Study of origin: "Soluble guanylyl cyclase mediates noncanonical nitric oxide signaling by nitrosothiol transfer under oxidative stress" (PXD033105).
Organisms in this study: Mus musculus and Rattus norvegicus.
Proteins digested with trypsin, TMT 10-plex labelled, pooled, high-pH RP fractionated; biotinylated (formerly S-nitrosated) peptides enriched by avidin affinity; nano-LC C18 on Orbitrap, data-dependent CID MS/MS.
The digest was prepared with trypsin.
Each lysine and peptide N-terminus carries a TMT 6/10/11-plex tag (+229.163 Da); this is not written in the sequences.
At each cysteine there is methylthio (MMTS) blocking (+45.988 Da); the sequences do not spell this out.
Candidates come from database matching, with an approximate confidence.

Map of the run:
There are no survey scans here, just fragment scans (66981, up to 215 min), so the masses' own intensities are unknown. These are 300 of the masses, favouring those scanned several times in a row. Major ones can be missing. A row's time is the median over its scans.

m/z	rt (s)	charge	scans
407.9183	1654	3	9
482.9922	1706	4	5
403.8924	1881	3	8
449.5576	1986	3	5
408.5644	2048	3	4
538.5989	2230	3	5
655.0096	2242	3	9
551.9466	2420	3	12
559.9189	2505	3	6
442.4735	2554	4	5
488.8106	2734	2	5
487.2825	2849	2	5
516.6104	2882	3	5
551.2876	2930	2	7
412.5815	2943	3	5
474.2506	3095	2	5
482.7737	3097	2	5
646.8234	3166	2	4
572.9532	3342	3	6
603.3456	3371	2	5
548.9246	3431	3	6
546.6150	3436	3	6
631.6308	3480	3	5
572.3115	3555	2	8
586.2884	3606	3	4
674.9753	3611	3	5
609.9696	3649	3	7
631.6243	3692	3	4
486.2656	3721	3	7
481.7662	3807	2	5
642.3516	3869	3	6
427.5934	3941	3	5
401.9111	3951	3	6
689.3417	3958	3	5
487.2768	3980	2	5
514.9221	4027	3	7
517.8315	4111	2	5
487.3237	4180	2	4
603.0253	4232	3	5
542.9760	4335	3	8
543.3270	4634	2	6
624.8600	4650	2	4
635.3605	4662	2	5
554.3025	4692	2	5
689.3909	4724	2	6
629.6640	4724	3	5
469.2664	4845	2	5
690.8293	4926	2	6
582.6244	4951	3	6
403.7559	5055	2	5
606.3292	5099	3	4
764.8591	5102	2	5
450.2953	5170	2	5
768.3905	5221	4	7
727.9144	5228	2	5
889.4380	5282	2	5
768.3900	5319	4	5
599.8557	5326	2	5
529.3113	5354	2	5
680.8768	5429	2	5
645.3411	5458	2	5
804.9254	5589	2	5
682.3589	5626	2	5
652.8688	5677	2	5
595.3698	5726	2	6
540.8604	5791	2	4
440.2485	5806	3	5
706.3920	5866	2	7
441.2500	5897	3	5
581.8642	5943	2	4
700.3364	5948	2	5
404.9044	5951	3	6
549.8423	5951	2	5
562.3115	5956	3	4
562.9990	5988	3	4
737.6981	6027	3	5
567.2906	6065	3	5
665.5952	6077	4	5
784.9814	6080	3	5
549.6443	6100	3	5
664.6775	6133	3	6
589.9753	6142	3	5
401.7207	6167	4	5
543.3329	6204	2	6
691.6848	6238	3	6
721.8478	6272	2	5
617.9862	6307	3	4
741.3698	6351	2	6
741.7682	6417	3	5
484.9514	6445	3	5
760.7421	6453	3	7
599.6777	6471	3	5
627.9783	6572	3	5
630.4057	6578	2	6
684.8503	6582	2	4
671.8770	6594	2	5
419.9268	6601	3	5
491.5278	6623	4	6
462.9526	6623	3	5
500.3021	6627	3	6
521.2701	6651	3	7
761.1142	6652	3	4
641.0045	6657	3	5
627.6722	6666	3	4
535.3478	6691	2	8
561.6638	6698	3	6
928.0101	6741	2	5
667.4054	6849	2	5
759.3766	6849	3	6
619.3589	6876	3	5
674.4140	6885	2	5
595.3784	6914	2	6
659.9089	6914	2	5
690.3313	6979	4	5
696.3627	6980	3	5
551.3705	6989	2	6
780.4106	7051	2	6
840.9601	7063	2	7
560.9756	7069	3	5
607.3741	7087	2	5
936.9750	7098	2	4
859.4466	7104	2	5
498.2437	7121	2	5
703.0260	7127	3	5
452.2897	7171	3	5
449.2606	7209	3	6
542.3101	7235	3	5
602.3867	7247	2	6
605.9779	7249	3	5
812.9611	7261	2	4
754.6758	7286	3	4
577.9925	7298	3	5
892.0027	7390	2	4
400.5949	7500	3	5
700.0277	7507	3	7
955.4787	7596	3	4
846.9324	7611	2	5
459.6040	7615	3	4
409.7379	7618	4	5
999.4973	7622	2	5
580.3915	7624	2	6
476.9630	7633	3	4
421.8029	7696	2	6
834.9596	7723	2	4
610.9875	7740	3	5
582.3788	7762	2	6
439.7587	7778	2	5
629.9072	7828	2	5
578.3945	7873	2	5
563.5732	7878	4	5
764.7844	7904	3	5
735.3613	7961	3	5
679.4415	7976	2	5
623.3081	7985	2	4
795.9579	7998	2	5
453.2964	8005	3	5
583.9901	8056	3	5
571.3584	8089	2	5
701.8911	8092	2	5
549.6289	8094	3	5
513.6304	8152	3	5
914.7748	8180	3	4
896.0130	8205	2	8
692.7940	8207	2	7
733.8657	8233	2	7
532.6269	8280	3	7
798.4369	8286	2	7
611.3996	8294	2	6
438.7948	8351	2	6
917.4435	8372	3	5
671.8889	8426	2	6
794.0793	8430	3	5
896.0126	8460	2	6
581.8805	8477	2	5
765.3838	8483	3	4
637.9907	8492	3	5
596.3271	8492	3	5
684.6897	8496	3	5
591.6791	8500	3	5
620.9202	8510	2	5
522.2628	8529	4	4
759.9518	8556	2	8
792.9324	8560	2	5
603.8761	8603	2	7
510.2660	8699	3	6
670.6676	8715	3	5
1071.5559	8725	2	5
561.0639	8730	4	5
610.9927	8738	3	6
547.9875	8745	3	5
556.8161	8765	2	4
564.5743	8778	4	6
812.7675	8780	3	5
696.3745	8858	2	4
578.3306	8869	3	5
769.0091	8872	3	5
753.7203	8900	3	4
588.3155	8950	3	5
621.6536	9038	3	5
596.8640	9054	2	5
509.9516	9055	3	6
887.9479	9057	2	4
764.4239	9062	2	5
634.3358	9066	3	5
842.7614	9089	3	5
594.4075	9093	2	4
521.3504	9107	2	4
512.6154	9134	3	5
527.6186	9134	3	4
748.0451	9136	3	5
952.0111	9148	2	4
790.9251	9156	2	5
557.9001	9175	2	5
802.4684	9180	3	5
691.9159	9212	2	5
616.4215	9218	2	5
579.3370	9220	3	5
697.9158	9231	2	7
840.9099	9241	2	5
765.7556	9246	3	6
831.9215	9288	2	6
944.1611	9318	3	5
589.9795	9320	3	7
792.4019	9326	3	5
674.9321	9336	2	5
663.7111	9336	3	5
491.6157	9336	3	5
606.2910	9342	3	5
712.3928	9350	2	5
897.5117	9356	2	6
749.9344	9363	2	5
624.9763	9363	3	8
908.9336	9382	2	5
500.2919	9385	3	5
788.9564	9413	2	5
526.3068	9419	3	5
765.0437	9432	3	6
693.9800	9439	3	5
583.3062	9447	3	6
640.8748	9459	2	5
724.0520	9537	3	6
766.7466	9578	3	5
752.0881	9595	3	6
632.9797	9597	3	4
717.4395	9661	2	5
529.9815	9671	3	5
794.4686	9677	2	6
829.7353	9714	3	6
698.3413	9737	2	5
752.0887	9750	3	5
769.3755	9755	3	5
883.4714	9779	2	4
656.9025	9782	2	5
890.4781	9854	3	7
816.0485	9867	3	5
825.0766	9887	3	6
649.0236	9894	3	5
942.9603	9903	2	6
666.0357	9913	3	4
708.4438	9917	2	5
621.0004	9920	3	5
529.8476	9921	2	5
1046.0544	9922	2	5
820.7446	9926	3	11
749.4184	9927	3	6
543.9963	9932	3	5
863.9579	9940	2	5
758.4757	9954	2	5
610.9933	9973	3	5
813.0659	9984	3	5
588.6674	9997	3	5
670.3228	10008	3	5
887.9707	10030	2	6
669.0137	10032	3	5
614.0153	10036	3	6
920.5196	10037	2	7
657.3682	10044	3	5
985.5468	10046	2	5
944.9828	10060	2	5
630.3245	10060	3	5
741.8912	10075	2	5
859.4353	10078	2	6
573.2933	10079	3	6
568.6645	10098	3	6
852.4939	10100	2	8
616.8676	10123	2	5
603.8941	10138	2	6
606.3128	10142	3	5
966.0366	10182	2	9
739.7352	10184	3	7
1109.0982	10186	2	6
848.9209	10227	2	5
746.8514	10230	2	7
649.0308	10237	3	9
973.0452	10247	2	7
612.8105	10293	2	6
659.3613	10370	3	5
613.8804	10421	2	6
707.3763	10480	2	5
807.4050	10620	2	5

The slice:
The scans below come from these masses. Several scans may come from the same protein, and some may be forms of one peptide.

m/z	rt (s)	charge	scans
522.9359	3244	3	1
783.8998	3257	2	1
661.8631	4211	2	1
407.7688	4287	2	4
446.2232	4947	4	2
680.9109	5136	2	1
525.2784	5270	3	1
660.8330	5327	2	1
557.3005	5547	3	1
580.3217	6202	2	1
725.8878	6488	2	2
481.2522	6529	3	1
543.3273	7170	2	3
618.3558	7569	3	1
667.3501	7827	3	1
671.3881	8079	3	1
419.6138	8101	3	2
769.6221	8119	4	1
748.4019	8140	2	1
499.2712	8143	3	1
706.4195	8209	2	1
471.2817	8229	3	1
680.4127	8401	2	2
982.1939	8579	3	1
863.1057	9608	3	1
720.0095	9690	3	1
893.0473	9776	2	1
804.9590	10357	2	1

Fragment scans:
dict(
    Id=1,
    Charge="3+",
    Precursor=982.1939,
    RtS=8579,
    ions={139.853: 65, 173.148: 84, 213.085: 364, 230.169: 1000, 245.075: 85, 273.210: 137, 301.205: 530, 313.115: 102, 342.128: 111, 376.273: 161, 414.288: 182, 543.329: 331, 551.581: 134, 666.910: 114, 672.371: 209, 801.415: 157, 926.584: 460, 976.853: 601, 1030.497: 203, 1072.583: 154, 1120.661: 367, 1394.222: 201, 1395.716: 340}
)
Peptide: AIEEEGGNPDEIEVISEGNKK
Confidence: 0.90
From: Scaffold attachment factor B1 (Safb, O88453, Rattus norvegicus)
Interpreted peaks: whole tag 230.169 | b1 301.205 | y6 1120.661 | b3 543.329 | b4 672.371 | b2 414.288 | y1 376.273 | b5 801.415 | y16++ 1072.583 | a1 273.210 | y8++ 666.910 | internal-PDE 342.128

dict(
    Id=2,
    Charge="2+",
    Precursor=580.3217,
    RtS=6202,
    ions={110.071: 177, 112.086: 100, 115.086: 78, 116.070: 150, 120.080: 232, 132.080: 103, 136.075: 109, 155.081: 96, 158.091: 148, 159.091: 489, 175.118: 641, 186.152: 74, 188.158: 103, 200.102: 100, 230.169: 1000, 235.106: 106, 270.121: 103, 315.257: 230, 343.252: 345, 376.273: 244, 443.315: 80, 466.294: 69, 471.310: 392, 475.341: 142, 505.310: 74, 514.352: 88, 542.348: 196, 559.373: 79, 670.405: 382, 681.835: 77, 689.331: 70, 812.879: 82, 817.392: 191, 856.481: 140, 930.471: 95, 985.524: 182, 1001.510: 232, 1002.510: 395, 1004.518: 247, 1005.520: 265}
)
Peptide: LQAQWER
Confidence: 0.99
From: Scaffold attachment factor B1 (Safb, O88453, Rattus norvegicus) (or a close relative)
Interpreted peaks: whole tag 230.169 | y1 175.118 | imm(W) 159.091 | b2 471.310 | b4 670.405 | b1 343.252 | a1 315.257 | b3 542.348 | y6 817.392 | b6 985.524 | y1-NH3 158.091 | b5 856.481 | imm(R-NH3) 112.086 | internal-QA 200.102 | a3 514.352 | a2 443.315 | y5 689.331

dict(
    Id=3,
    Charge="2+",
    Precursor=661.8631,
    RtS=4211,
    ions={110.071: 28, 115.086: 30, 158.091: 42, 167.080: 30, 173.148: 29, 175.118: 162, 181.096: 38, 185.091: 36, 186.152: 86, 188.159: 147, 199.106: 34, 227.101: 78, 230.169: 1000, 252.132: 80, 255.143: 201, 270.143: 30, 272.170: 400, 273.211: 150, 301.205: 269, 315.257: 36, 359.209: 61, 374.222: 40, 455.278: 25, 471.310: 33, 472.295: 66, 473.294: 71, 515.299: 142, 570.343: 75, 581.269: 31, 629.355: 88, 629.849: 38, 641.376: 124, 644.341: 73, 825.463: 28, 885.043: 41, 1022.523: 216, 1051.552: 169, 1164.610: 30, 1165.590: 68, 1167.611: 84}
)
Peptide: APTAAPSPEPR
Confidence: 0.99
From: Scaffold attachment factor B1 (Safb, O88453, Rattus norvegicus)
Interpreted peaks: whole tag 230.169 | y2 272.170 | b1 301.205 | y10 1022.523 | y2-NH3 255.143 | b9 1051.552 | y1 175.118 | a1 273.211 | b5 641.376 | internal-PTA-H2O 252.132 | internal-PE 227.101 | b4 570.343 | y1-NH3 158.091 | internal-PT-H2O 181.096 | internal-PS 185.091 | internal-PT 199.106 | a3 471.310 | internal-PS-H2O 167.080 | internal-PTA 270.143 | b7 825.463

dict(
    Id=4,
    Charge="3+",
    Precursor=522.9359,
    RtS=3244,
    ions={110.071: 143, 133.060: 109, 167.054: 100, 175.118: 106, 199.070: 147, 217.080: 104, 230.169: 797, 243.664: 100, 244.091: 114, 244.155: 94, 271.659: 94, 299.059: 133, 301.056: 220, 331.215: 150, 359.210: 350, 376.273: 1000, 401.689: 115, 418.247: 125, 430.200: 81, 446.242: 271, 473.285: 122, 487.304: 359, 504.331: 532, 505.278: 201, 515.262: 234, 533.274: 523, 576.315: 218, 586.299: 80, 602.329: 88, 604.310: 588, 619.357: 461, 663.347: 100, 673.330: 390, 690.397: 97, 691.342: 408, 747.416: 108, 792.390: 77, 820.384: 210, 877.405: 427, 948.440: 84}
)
Peptide: ESSASEGADQK
Confidence: 0.99
From: Scaffold attachment factor B1 (Safb, O88453, Rattus norvegicus) (or a close relative)
Interpreted peaks: y1 376.273 | whole tag 230.169 | b4 604.310 | y2 504.331 | b3 533.274 | y3 619.357 | b7 877.405 | b5 691.342 | b5-H2O 673.330 | y2-NH3 487.304 | b1 359.210 | b2 446.242 | b3-H2O 515.262 | a4 576.315 | b6 820.384 | a3 505.278 | a1 331.215 | internal-SE-H2O 199.070 | a2 418.247 | internal-DQ 244.091 | y5 747.416 | internal-SE 217.080 | a5 663.347 | y4 690.397 | y2-NH3++ 244.155 | y3-NH3 602.329 | b8 948.440 | b4-H2O 586.299 | a6 792.390

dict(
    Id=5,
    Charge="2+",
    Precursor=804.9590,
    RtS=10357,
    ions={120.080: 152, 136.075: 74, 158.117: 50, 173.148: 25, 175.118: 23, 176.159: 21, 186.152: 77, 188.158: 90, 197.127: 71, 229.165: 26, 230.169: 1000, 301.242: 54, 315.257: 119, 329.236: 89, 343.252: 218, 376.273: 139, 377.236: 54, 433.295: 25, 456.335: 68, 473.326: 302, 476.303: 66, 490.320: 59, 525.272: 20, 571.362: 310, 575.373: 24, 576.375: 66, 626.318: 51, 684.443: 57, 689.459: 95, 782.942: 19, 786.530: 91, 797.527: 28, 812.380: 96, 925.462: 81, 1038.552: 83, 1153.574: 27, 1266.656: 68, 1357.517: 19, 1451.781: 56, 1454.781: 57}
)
Peptide: ILDILGETCK
Confidence: 0.99
From: Scaffold attachment factor B1 (Safb, O88453, Rattus norvegicus) (or a close relative)
Interpreted peaks: whole tag 230.169 | b3 571.362 | b1 343.252 | y1 376.273 | a1 315.257 | y5 812.380 | y7 1038.552 | y6 925.462 | b2 456.335 | y9 1266.656 | b4 684.443 | y3 626.318 | b5 797.527 | y8 1153.574 | y2 525.272

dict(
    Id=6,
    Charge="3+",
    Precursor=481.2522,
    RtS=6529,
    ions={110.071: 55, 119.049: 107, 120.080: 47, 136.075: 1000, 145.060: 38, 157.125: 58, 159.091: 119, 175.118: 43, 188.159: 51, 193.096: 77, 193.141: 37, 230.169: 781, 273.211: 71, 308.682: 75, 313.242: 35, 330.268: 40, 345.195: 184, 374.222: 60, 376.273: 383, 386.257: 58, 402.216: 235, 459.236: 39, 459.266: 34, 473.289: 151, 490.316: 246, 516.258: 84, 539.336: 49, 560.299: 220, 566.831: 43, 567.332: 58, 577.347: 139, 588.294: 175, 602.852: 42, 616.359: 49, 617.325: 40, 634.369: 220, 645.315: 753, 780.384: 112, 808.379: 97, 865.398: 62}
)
Peptide: DGWGYGSNK
Confidence: 0.99
From: Scaffold attachment factor B1 (Safb, O88453, Rattus norvegicus)
Interpreted peaks: imm(Y) 136.075 | whole tag 230.169 | b4 645.315 | y1 376.273 | y2 490.316 | b2 402.216 | a3 560.299 | y4 634.369 | b1 345.195 | b3 588.294 | y2-NH3 473.289 | y3 577.347 | imm(W) 159.091 | a5 780.384 | b5 808.379 | y4-H2O++ 308.682 | b6 865.398 | a2 374.222 | y4-H2O 616.359 | a4 617.325 | internal-GS 145.060

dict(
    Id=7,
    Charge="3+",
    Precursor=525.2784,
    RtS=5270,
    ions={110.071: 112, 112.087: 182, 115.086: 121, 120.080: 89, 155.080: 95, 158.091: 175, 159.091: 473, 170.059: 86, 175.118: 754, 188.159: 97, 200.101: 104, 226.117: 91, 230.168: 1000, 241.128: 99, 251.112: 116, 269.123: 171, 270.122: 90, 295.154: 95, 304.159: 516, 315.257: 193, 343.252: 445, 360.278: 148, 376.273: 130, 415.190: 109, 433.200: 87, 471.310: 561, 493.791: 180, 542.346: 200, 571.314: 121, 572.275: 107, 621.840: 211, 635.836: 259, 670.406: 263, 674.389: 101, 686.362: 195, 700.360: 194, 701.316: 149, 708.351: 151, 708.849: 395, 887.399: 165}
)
Compared with scan 2, this peptide measures about 414.18 Da heavier. Recurring here: that scan's b1, b2, b3, b4 and y1.
Peptide: LQAQWEREER
Confidence: 0.99
From: Scaffold attachment factor B1 (Safb, O88453, Rattus norvegicus)
Interpreted peaks: whole tag 230.168 | y1 175.118 | b2 471.310 | y2 304.159 | imm(W) 159.091 | b1 343.252 | b4 670.406 | b8++ 635.836 | b3 542.346 | b9++ 700.360 | a1 315.257 | imm(R-NH3) 112.087 | y1-NH3 158.091 | y6-NH3 887.399 | y5-NH3 701.316 | b7++ 571.314 | y3-H2O 415.190 | y4-NH3 572.275 | internal-QA 200.101 | y4++ 295.154 | y3 433.200

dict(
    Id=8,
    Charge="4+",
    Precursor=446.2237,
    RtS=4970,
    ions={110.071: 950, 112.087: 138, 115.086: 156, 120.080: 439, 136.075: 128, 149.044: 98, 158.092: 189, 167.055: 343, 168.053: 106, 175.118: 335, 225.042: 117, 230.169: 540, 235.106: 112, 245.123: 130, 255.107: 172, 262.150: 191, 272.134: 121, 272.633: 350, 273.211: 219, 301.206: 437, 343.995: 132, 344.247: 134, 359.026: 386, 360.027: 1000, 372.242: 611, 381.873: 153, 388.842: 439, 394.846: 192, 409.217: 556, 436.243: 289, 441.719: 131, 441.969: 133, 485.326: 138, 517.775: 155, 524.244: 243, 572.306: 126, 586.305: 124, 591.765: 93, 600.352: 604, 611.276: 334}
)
Peptide: AALDDRYHSDFSR
Confidence: 0.99
From: Scaffold attachment factor B1 (Safb, O88453, Rattus norvegicus)
Interpreted peaks: imm(H) 110.071 | b2 372.242 | b4 600.352 | y3 409.217 | whole tag 230.169 | imm(F) 120.080 | b1 301.206 | y1 175.118 | y5 611.276 | b6++ 436.243 | y4 524.244 | a1 273.211 | y9+++ 394.846 | y2 262.150 | y1-NH3 158.092 | b7++ 517.775 | imm(R-NH3) 112.087 | b3 485.326 | a2 344.247 | prec-NH3++++ 441.969 | prec-H2O++++ 441.719 | y2-NH3 245.123 | imm(Y) 136.075 | b8++ 586.305 | internal-DR 272.134 | internal-FS 235.106 | y9++ 591.765

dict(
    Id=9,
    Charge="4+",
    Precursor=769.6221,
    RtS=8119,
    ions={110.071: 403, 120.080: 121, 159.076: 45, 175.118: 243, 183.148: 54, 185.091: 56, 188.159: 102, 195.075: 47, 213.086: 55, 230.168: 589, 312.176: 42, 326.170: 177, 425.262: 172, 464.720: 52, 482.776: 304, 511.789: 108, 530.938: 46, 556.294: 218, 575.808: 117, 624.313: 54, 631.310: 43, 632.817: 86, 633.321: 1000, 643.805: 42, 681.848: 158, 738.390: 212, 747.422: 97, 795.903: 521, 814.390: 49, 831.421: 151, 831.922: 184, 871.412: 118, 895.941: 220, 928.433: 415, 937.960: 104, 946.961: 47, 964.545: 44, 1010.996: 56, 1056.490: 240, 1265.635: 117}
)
Peptide: KFDDGEDPLDAETQQGGGSNPFHR
Confidence: 0.99
From: DnaJ homolog subfamily C member 3 (Dnajc3, Q9R0T3, Rattus norvegicus)
Interpreted peaks: b7++ 633.321 | whole tag 230.168 | b10++ 795.903 | y9 928.433 | imm(H) 110.071 | b4++ 482.776 | y1 175.118 | y10 1056.490 | b12++ 895.941 | y4 556.294 | b9++ 738.390 | b11++ M+1 831.922 | internal-DPL 326.170 | b3++ 425.262 | b8++ 681.848 | b11++ 831.421 | imm(F) 120.080 | y8 871.412 | b6++ 575.808 | b7 1265.635 | b13-NH3++ 937.960 | internal-DP-CO 185.091 | internal-DP 213.086 | b7-H2O++ 624.313 | y9++ 464.720 | y7 814.390 | b4 964.545 | y2 312.176

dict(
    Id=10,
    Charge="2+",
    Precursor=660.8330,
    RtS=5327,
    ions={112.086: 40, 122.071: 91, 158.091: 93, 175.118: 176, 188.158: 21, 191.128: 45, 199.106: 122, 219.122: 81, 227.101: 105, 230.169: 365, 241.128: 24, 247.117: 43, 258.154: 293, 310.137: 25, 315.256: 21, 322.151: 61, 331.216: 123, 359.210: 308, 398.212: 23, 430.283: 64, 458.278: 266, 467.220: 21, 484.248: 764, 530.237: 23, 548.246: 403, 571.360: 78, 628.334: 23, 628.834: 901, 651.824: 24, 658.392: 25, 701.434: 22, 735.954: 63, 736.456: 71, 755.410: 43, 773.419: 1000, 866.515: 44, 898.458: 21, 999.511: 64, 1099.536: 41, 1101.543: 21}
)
Peptide: EVLSDPEM[Oxidation]R
Confidence: 0.99
From: DnaJ homolog subfamily C member 3 (Dnajc3, Q9R0T3, Rattus norvegicus)
Interpreted peaks: b5 773.419 | prec-CH4SO++ 628.834 | y4-CH4SO 484.248 | y4 548.246 | whole tag 230.169 | b1 359.210 | y2-CH4SO 258.154 | b2 458.278 | y1 175.118 | a1 331.216 | internal-PE-CO 199.106 | internal-PE 227.101 | y1-NH3 158.091 | b3 571.360 | b7 999.511 | a2 430.283 | y2 322.151 | b5-H2O 755.410 | imm(R-NH3) 112.086 | b4 658.392 | prec-H2O++ 651.824 | y4-H2O 530.237 | y8-CH4SO 898.458

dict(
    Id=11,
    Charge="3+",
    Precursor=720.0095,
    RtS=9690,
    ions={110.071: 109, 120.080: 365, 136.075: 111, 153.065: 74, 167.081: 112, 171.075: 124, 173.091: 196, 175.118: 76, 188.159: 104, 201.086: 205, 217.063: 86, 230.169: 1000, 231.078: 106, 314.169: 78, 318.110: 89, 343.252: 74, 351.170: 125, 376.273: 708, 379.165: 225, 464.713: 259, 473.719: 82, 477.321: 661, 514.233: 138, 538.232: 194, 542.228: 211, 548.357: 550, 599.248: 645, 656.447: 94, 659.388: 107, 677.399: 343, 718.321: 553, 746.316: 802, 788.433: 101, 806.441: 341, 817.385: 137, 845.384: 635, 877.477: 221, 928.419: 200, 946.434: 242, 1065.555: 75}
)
Peptide: CYGFVTM[Oxidation]STAEEATK
Confidence: 0.99
From: Scaffold attachment factor B1 (Safb, O88453, Rattus norvegicus)
Interpreted peaks: whole tag 230.169 | b4 746.316 | y1 376.273 | y2 477.321 | b3 599.248 | b5 845.384 | a4 718.321 | y3 548.357 | imm(F) 120.080 | y4 677.399 | y5 806.441 | b6 946.434 | b1 379.165 | y6 877.477 | b2 542.228 | internal-AE 201.086 | b6-H2O 928.419 | internal-TA 173.091 | a2 514.233 | a5 817.385 | a1 351.170 | imm(Y) 136.075 | y4-H2O 659.388 | y5-H2O 788.433 | y8 1065.555

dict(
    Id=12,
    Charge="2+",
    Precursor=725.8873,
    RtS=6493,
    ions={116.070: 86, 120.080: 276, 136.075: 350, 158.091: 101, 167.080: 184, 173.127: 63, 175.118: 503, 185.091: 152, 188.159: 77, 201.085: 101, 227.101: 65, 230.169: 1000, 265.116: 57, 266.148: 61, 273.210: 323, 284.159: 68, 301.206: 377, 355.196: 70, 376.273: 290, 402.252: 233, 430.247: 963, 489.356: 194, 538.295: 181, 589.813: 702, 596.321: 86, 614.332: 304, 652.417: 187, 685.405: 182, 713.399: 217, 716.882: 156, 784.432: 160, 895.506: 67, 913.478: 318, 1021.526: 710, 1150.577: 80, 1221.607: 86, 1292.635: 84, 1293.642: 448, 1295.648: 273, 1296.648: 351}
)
Peptide: AEPSVAEYTVR
Confidence: 0.99
From: DnaJ homolog subfamily C member 3 (Dnajc3, Q9R0T3, Rattus norvegicus)
Interpreted peaks: whole tag 230.169 | b2 430.247 | y9 1021.526 | y1 175.118 | b1 301.206 | imm(Y) 136.075 | a1 273.210 | b7 913.478 | b4 614.332 | a2 402.252 | b5 713.399 | internal-PS-H2O 167.080 | a5 685.405 | y4 538.295 | b6 784.432 | prec-H2O++ 716.882 | internal-PS 185.091 | y1-NH3 158.091 | internal-AE 201.085 | b4-H2O 596.321 | y10 1150.577 | internal-PSVA 355.196 | internal-PSV 284.159 | internal-EP 227.101 | internal-PSV-H2O 266.148 | internal-YT 265.116

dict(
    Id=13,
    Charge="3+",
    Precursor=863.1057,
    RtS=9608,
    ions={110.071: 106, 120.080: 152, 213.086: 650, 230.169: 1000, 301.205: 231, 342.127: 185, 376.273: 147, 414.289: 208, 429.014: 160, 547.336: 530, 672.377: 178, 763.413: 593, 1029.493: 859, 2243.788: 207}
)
Compared with scan 1, this peptide measures about 357.26 Da lighter. Shared peaks include that scan's b1, b2, b4 and y1. Moved by the same mass: that scan's y6 to 763.413 (y5 here).
Peptide: AIEEEGGNPDEIEVISEGNK
Confidence: 0.90
From: Scaffold attachment factor B1 (Safb, O88453, Rattus norvegicus)
Interpreted peaks: whole tag 230.169 | b8 1029.493 | internal-PD 213.086 | y5 763.413 | y3 547.336 | b1 301.205 | b2 414.289 | internal-PDE 342.127 | b4 672.377 | y1 376.273

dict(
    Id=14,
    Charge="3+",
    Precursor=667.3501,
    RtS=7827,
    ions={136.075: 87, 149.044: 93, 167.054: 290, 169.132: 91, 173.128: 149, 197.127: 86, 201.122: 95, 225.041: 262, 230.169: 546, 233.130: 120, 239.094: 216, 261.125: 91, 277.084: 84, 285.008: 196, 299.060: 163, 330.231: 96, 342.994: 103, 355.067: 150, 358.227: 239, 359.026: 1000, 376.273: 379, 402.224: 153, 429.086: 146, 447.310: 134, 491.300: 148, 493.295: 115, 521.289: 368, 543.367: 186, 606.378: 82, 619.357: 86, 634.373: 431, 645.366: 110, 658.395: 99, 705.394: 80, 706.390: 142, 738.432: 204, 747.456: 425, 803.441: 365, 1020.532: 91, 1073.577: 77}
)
Peptide: GAYLLM[Oxidation]ESSPSQDK
Confidence: 0.99
From: Monoglyceride lipase (Mgll, Q8R431, Rattus norvegicus)
Interpreted peaks: whole tag 230.169 | b4 634.373 | b5 747.456 | y1 376.273 | b3 521.289 | y5 803.441 | b2 358.227 | y5++ 402.224 | y2 491.300 | y4 706.390 | a3 493.295 | a2 330.231 | imm(Y) 136.075 | y3 619.357 | a4 606.378

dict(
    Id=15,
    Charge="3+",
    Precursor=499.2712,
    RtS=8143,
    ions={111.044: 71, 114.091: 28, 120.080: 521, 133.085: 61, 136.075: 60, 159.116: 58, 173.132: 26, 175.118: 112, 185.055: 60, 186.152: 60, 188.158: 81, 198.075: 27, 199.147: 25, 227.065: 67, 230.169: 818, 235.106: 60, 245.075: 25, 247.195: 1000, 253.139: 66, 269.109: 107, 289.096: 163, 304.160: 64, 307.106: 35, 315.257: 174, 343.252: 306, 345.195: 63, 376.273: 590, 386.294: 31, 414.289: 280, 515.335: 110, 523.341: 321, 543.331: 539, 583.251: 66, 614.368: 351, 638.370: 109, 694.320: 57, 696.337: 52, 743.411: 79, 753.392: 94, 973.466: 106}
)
Peptide: LAEAEDDFK
Confidence: 0.99
From: DnaJ homolog subfamily C member 3 (Dnajc3, Q9R0T3, Rattus norvegicus)
Interpreted peaks: whole tag 230.169 | y1 376.273 | b3 543.331 | imm(F) 120.080 | b4 614.368 | y2 523.341 | b1 343.252 | b2 414.289 | a1 315.257 | a3 515.335 | y3 638.370 | b7 973.466 | y4 753.392 | b5 743.411 | internal-ED-H2O 227.065 | a2 386.294 | internal-ED 245.075

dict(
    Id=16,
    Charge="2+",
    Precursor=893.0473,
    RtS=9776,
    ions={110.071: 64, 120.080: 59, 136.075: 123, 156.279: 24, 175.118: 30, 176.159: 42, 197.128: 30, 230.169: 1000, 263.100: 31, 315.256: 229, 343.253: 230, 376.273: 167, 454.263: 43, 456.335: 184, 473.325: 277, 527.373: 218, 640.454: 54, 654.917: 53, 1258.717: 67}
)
Peptide: IIAINSELTQPK
Confidence: 0.99
From: Fatty acyl-CoA reductase 1 (Far1, Q66H50, Rattus norvegicus)
Interpreted peaks: whole tag 230.169 | y2 473.325 | b1 343.253 | a1 315.256 | b3 527.373 | b2 456.335 | y1 376.273 | y9 1258.717 | b4 640.454

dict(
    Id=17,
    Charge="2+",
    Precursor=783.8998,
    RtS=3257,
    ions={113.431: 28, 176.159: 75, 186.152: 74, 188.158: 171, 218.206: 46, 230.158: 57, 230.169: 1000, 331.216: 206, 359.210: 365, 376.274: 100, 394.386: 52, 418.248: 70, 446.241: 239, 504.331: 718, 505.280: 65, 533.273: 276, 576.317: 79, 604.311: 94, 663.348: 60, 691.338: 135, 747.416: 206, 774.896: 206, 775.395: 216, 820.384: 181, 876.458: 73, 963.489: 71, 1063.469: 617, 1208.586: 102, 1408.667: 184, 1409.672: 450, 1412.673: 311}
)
The same neutral mass as scan 4, at another charge and at about the same time. Shared peaks include scan 4's b2, b3, b4, b5, b6, y1, y2 and y5.
Peptide: ESSASEGADQK
Confidence: 0.99
From: Scaffold attachment factor B1 (Safb, O88453, Rattus norvegicus) (or a close relative)
Interpreted peaks: whole tag 230.169 | y2 504.331 | b9 1063.469 | b1 359.210 | b3 533.273 | b2 446.241 | prec-H2O++ M+1 775.395 | prec-H2O++ 774.896 | a1 331.216 | y5 747.416 | b6 820.384 | b5 691.338 | y10 1208.586 | y1 376.274 | b4 604.311 | a4 576.317 | y6 876.458 | y7 963.489 | a2 418.248 | a3 505.280 | a5 663.348

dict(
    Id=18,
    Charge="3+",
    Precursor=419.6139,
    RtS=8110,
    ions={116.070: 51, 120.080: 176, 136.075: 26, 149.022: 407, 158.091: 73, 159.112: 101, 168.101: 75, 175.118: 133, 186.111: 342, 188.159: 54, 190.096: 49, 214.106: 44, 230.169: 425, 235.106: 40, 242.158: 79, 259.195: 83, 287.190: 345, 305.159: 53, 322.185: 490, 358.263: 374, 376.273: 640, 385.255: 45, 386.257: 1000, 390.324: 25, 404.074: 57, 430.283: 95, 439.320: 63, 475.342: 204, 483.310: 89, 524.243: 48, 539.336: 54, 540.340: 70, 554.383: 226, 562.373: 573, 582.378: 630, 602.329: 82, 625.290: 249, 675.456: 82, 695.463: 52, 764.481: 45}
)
Peptide: GVPVISVK
Confidence: 0.99
From: Scaffold attachment factor B1 (Safb, O88453, Rattus norvegicus)
Interpreted peaks: b2 386.257 | y1 376.273 | b4 582.378 | y3 562.373 | whole tag 230.169 | a2 358.263 | b1 287.190 | a4 554.383 | y2 475.342 | b3 483.310 | a1 259.195 | y4 675.456 | b5 695.463 | b6-H2O 764.481

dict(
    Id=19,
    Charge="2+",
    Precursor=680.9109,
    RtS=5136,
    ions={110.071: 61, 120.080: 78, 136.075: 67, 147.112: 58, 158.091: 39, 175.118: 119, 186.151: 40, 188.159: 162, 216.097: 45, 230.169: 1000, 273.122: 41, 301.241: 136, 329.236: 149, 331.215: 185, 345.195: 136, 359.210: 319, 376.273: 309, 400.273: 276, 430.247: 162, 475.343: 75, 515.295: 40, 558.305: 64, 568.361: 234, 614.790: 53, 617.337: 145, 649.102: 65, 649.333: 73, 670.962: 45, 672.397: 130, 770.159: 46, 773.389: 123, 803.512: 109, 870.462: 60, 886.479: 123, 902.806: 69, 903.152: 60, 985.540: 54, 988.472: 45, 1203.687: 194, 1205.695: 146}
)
Peptide: EAQSQLVK
Confidence: 0.99
From: DnaJ homolog subfamily C member 3 (Dnajc3, Q9R0T3, Rattus norvegicus)
Interpreted peaks: whole tag 230.169 | b1 359.210 | y1 376.273 | a1 331.215 | b2 430.247 | prec-NH3++ 672.397 | b5 773.389 | b6 886.479 | y5 803.512 | y2 475.343 | b3 558.305 | b7 985.540

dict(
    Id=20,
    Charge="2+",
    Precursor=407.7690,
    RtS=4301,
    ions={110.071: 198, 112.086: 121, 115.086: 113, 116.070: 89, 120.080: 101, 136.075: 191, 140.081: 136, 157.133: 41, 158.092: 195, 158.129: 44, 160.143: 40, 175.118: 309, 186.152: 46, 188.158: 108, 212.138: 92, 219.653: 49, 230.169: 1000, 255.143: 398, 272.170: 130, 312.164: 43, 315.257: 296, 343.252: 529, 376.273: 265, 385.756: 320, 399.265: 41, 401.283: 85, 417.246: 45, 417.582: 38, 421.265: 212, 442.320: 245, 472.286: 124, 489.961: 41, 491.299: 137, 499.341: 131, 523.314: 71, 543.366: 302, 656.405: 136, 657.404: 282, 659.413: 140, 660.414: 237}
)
Peptide: unknown

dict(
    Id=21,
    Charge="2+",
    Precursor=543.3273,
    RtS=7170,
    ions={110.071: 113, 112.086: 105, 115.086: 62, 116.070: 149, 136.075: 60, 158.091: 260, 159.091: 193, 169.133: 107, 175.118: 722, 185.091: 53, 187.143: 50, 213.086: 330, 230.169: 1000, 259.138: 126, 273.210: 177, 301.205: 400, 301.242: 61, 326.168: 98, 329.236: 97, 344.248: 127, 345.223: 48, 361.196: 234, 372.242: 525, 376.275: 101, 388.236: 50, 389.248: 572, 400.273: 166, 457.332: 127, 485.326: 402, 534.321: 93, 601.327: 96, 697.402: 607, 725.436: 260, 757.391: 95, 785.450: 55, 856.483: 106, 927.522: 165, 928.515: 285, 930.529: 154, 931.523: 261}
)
Peptide: AALPDLTR
Confidence: 0.95
From: DnaJ homolog subfamily C member 3 (Dnajc3, Q9R0T3, Rattus norvegicus)
Interpreted peaks: whole tag 230.169 | y1 175.118 | b5 697.402 | y3 389.248 | b2 372.242 | b3 485.326 | b1 301.205 | internal-PD 213.086 | y1-NH3 158.091 | a1 273.210 | a2 344.248 | a3 457.332 | y2-NH3 259.138 | imm(R-NH3) 112.086 | internal-LPD 326.168 | y5 601.327 | prec-H2O++ 534.321 | y7 785.450 | internal-PD-CO 185.091

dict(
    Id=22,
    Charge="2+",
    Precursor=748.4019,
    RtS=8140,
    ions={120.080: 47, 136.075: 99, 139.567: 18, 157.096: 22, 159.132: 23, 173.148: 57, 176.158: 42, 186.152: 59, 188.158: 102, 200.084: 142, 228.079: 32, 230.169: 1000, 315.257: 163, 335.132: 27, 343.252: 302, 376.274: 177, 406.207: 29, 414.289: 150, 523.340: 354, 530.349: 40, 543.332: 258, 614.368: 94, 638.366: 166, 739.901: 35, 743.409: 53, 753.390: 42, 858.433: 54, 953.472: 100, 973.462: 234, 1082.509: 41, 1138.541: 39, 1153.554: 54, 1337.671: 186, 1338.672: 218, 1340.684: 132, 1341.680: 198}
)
The same neutral mass as scan 15, in a different charge state and at about the same time. The peaks in common include that scan's b3, b4, b5, b7, y1, y2, y3 and y4.
Peptide: LAEAEDDFK
Confidence: 0.99
From: DnaJ homolog subfamily C member 3 (Dnajc3, Q9R0T3, Rattus norvegicus)
Interpreted peaks: whole tag 230.169 | y2 523.340 | b1 343.252 | b3 543.332 | b7 973.462 | y1 376.274 | y3 638.366 | a1 315.257 | b2 414.289 | y6 953.472 | b4 614.368 | y8 1153.554 | b6 858.433 | b5 743.409 | imm(F) 120.080 | y4 753.390 | y7 1082.509

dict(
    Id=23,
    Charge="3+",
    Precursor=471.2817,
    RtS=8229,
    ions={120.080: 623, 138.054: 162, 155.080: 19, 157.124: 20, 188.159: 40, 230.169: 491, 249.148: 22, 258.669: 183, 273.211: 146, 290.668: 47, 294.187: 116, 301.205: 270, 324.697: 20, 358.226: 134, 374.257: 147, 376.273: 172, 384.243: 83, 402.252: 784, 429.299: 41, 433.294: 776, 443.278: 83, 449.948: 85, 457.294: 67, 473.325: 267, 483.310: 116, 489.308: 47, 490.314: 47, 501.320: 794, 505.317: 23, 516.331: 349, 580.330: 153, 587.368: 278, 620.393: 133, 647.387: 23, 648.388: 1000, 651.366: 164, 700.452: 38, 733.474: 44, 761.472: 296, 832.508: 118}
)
Peptide: ATVFLAM[Oxidation]GK
Confidence: 0.99
From: DnaJ homolog subfamily C member 3 (Dnajc3, Q9R0T3, Rattus norvegicus)
Interpreted peaks: b4 648.388 | b3 501.320 | b2 402.252 | y2 433.294 | imm(F) 120.080 | whole tag 230.169 | y3-CH4SO 516.331 | b5 761.472 | y4-CH4SO 587.368 | b1 301.205 | a3 473.325 | y3-CH4SO++ 258.669 | y1 376.273 | y4 651.366 | y3 580.330 | a2 374.257 | a1 273.211 | a4 620.393 | b6 832.508 | b3-H2O 483.310 | prec-CH4SO+++ 449.948 | b2-H2O 384.243 | y3++ 290.668 | a5 733.474 | y5-CH4SO 700.452

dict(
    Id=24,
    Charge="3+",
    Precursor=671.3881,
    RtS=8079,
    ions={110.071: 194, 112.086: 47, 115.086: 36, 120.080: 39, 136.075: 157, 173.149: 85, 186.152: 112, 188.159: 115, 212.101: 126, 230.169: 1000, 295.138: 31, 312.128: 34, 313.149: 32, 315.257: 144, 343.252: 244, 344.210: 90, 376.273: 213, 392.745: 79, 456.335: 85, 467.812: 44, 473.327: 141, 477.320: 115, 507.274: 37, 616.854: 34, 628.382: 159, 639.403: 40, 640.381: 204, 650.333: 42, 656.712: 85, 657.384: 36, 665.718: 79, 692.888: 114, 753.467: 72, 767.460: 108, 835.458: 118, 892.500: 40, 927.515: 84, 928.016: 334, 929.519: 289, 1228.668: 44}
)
Peptide: LIGDRPNTYIYTK
Confidence: 0.99
From: Fatty acyl-CoA reductase 1 (Far1, Q66H50, Rattus norvegicus)
Interpreted peaks: whole tag 230.169 | b1 343.252 | y1 376.273 | y3 640.381 | b4 628.382 | imm(Y) 136.075 | a1 315.257 | y12++ 835.458 | y2 477.320 | y9++ 692.888 | b5-NH3 767.460 | b2 456.335 | b5++ 392.745 | y4 753.467 | imm(R-NH3) 112.086 | y8 1228.668 | internal-PNT 313.149 | internal-PNT-H2O 295.138

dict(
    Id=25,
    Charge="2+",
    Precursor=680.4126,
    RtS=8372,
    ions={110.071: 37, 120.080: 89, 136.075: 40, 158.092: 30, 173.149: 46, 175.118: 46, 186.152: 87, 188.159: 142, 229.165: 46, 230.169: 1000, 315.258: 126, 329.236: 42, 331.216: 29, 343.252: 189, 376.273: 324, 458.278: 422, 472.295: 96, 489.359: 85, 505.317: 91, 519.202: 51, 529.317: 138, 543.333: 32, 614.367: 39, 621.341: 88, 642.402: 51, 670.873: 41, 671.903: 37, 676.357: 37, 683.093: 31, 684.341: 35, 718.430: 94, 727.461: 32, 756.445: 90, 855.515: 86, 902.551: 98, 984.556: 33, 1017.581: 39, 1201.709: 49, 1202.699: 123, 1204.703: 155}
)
Peptide: LDAINVEK
Confidence: 0.99
From: Geranylgeranyl transferase type-2 subunit beta (Rabggtb, Q08603, Rattus norvegicus)
Interpreted peaks: whole tag 230.169 | b2 458.278 | y1 376.273 | b1 343.252 | b3 529.317 | a1 315.258 | y6 902.551 | y4 718.430 | y2 505.317 | b5 756.445 | b6 855.515 | b4 642.402 | y7 1017.581 | prec-NH3++ 671.903 | b7 984.556

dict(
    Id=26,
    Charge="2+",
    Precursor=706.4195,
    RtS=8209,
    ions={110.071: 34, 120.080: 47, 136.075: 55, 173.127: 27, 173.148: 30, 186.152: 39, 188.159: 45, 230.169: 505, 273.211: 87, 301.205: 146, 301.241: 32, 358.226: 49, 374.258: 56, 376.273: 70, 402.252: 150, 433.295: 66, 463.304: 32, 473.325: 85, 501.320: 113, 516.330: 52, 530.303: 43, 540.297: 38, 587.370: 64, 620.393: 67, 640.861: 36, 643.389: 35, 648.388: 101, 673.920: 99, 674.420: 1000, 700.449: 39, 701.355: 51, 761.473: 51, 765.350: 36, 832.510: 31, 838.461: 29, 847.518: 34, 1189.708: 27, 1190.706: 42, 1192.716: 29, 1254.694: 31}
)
Same neutral mass as scan 23, at another charge and at about the same time. The peaks in common include scan 23's b1, b2, b3, b4, b5, b6, y1 and y2.
Peptide: ATVFLAM[Oxidation]GK
Confidence: 0.99
From: DnaJ homolog subfamily C member 3 (Dnajc3, Q9R0T3, Rattus norvegicus)
Interpreted peaks: prec-CH4SO++ 674.420 | whole tag 230.169 | b2 402.252 | b1 301.205 | b3 501.320 | b4 648.388 | a1 273.211 | a3 473.325 | y1 376.273 | a4 620.393 | y2 433.295 | y4-CH4SO 587.370 | a2 374.258 | y3-CH4SO 516.330 | b5 761.473 | imm(F) 120.080 | y5-CH4SO 700.449 | y6-CH4SO 847.518 | b6 832.510

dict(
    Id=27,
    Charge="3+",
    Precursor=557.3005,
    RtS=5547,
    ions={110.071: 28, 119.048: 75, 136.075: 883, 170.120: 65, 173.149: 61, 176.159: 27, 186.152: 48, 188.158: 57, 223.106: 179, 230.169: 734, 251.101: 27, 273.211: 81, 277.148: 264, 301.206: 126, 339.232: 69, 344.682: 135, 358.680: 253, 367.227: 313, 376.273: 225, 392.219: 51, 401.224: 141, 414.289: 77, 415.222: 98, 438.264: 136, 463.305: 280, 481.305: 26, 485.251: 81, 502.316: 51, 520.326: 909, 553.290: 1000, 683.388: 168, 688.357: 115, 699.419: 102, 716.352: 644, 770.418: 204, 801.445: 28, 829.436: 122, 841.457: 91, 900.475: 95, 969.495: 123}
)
Peptide: HADYIASYGSK
Confidence: 0.99
From: Geranylgeranyl transferase type-2 subunit beta (Rabggtb, Q08603, Rattus norvegicus)
Interpreted peaks: b3 553.290 | y3 520.326 | imm(Y) 136.075 | whole tag 230.169 | b4 716.352 | b1 367.227 | y2 463.305 | b3++ 277.148 | b4++ 358.680 | y1 376.273 | y5 770.418 | internal-SY-CO 223.106 | y4 683.388 | b2 438.264 | b7-H2O 969.495 | b5 829.436 | a4 688.357 | b5++ 415.222 | b6 900.475 | y6 841.457 | b7-H2O++ 485.251 | a1 339.232 | y3-H2O 502.316 | a5 801.445 | imm(H) 110.071 | internal-SY 251.101

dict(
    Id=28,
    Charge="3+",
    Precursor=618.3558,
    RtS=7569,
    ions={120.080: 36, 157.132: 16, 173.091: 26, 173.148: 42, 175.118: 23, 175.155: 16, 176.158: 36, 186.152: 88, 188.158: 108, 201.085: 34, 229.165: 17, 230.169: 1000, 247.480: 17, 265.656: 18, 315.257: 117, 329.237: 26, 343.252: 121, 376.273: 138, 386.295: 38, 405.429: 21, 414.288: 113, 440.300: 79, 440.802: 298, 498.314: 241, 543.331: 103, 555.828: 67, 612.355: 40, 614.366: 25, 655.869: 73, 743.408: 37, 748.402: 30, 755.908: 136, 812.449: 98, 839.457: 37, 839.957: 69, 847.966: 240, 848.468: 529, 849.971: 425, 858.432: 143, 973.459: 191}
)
Compared with scan 15, this peptide measures about 357.25 Da heavier. Shared peaks include that scan's b1, b2, b3, b4, b5, b7 and y1.
Peptide: LAEAEDDFKK
Confidence: 0.99
From: DnaJ homolog subfamily C member 3 (Dnajc3, Q9R0T3, Rattus norvegicus)
Interpreted peaks: whole tag 230.169 | y3++ 440.802 | y4++ 498.314 | b7 973.459 | b6 858.432 | y1 376.273 | y9++ 755.908 | b1 343.252 | a1 315.257 | b2 414.288 | b3 543.331 | y7++ 655.869 | y5++ 555.828 | prec-H2O+++ 612.355 | a2 386.295 | b5 743.408 | imm(F) 120.080 | b4 614.366

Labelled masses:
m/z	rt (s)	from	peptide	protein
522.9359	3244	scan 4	ESSASEGADQK	Safb (or a close relative)
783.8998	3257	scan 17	ESSASEGADQK	Safb (or a close relative)
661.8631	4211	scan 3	APTAAPSPEPR	Safb
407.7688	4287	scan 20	unknown	-
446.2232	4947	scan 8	AALDDRYHSDFSR	Safb
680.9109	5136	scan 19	EAQSQLVK	Dnajc3
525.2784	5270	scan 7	LQAQWEREER	Safb
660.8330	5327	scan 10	EVLSDPEM[Oxidation]R	Dnajc3
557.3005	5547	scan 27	HADYIASYGSK	Rabggtb
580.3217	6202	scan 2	LQAQWER	Safb (or a close relative)
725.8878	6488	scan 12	AEPSVAEYTVR	Dnajc3
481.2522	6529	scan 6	DGWGYGSNK	Safb
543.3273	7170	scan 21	AALPDLTR	Dnajc3
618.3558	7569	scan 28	LAEAEDDFKK	Dnajc3
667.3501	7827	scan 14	GAYLLM[Oxidation]ESSPSQDK	Mgll
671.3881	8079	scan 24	LIGDRPNTYIYTK	Far1
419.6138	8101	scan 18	GVPVISVK	Safb
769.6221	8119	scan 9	KFDDGEDPLDAETQQGGGSNPFHR	Dnajc3
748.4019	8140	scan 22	LAEAEDDFK	Dnajc3
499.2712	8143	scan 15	LAEAEDDFK	Dnajc3
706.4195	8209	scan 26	ATVFLAM[Oxidation]GK	Dnajc3
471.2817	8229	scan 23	ATVFLAM[Oxidation]GK	Dnajc3
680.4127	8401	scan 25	LDAINVEK	Rabggtb
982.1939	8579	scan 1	AIEEEGGNPDEIEVISEGNKK	Safb
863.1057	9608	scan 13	AIEEEGGNPDEIEVISEGNK	Safb
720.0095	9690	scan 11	CYGFVTM[Oxidation]STAEEATK	Safb
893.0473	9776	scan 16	IIAINSELTQPK	Far1
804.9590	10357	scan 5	ILDILGETCK	Safb (or a close relative)

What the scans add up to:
- Scans 1, 2, 3, 4, 5, 6, 7, 8, 11, 13, 17 and 18: 11 peptides of Scaffold attachment factor B1 (Safb, O88453, Rattus norvegicus). These scans cover residues 64-84, 216-225, 360-370, 393-403, 470-484, 593-600, 656-665, 754-766 and 820-828 of its 931 residues. 3 of the peptides could also come from a close relative.
- Scans 9, 10, 12, 15, 19, 21, 22, 23, 26 and 28: 8 peptides of DnaJ homolog subfamily C member 3 (Dnajc3, Q9R0T3, Rattus norvegicus). These scans cover residues 78-86, 89-96, 121-130, 143-150, 297-307, 447-455 and 457-480 of its 504 residues.
- Scans 16 and 24: 2 peptides of Fatty acyl-CoA reductase 1 (Far1, Q66H50, Rattus norvegicus). These scans cover residues 79-90 and 196-208 of its 515 residues.
- Scans 25 and 27: 2 peptides of Geranylgeranyl transferase type-2 subunit beta (Rabggtb, Q08603, Rattus norvegicus). These scans cover residues 23-33 and 159-166 of its 331 residues.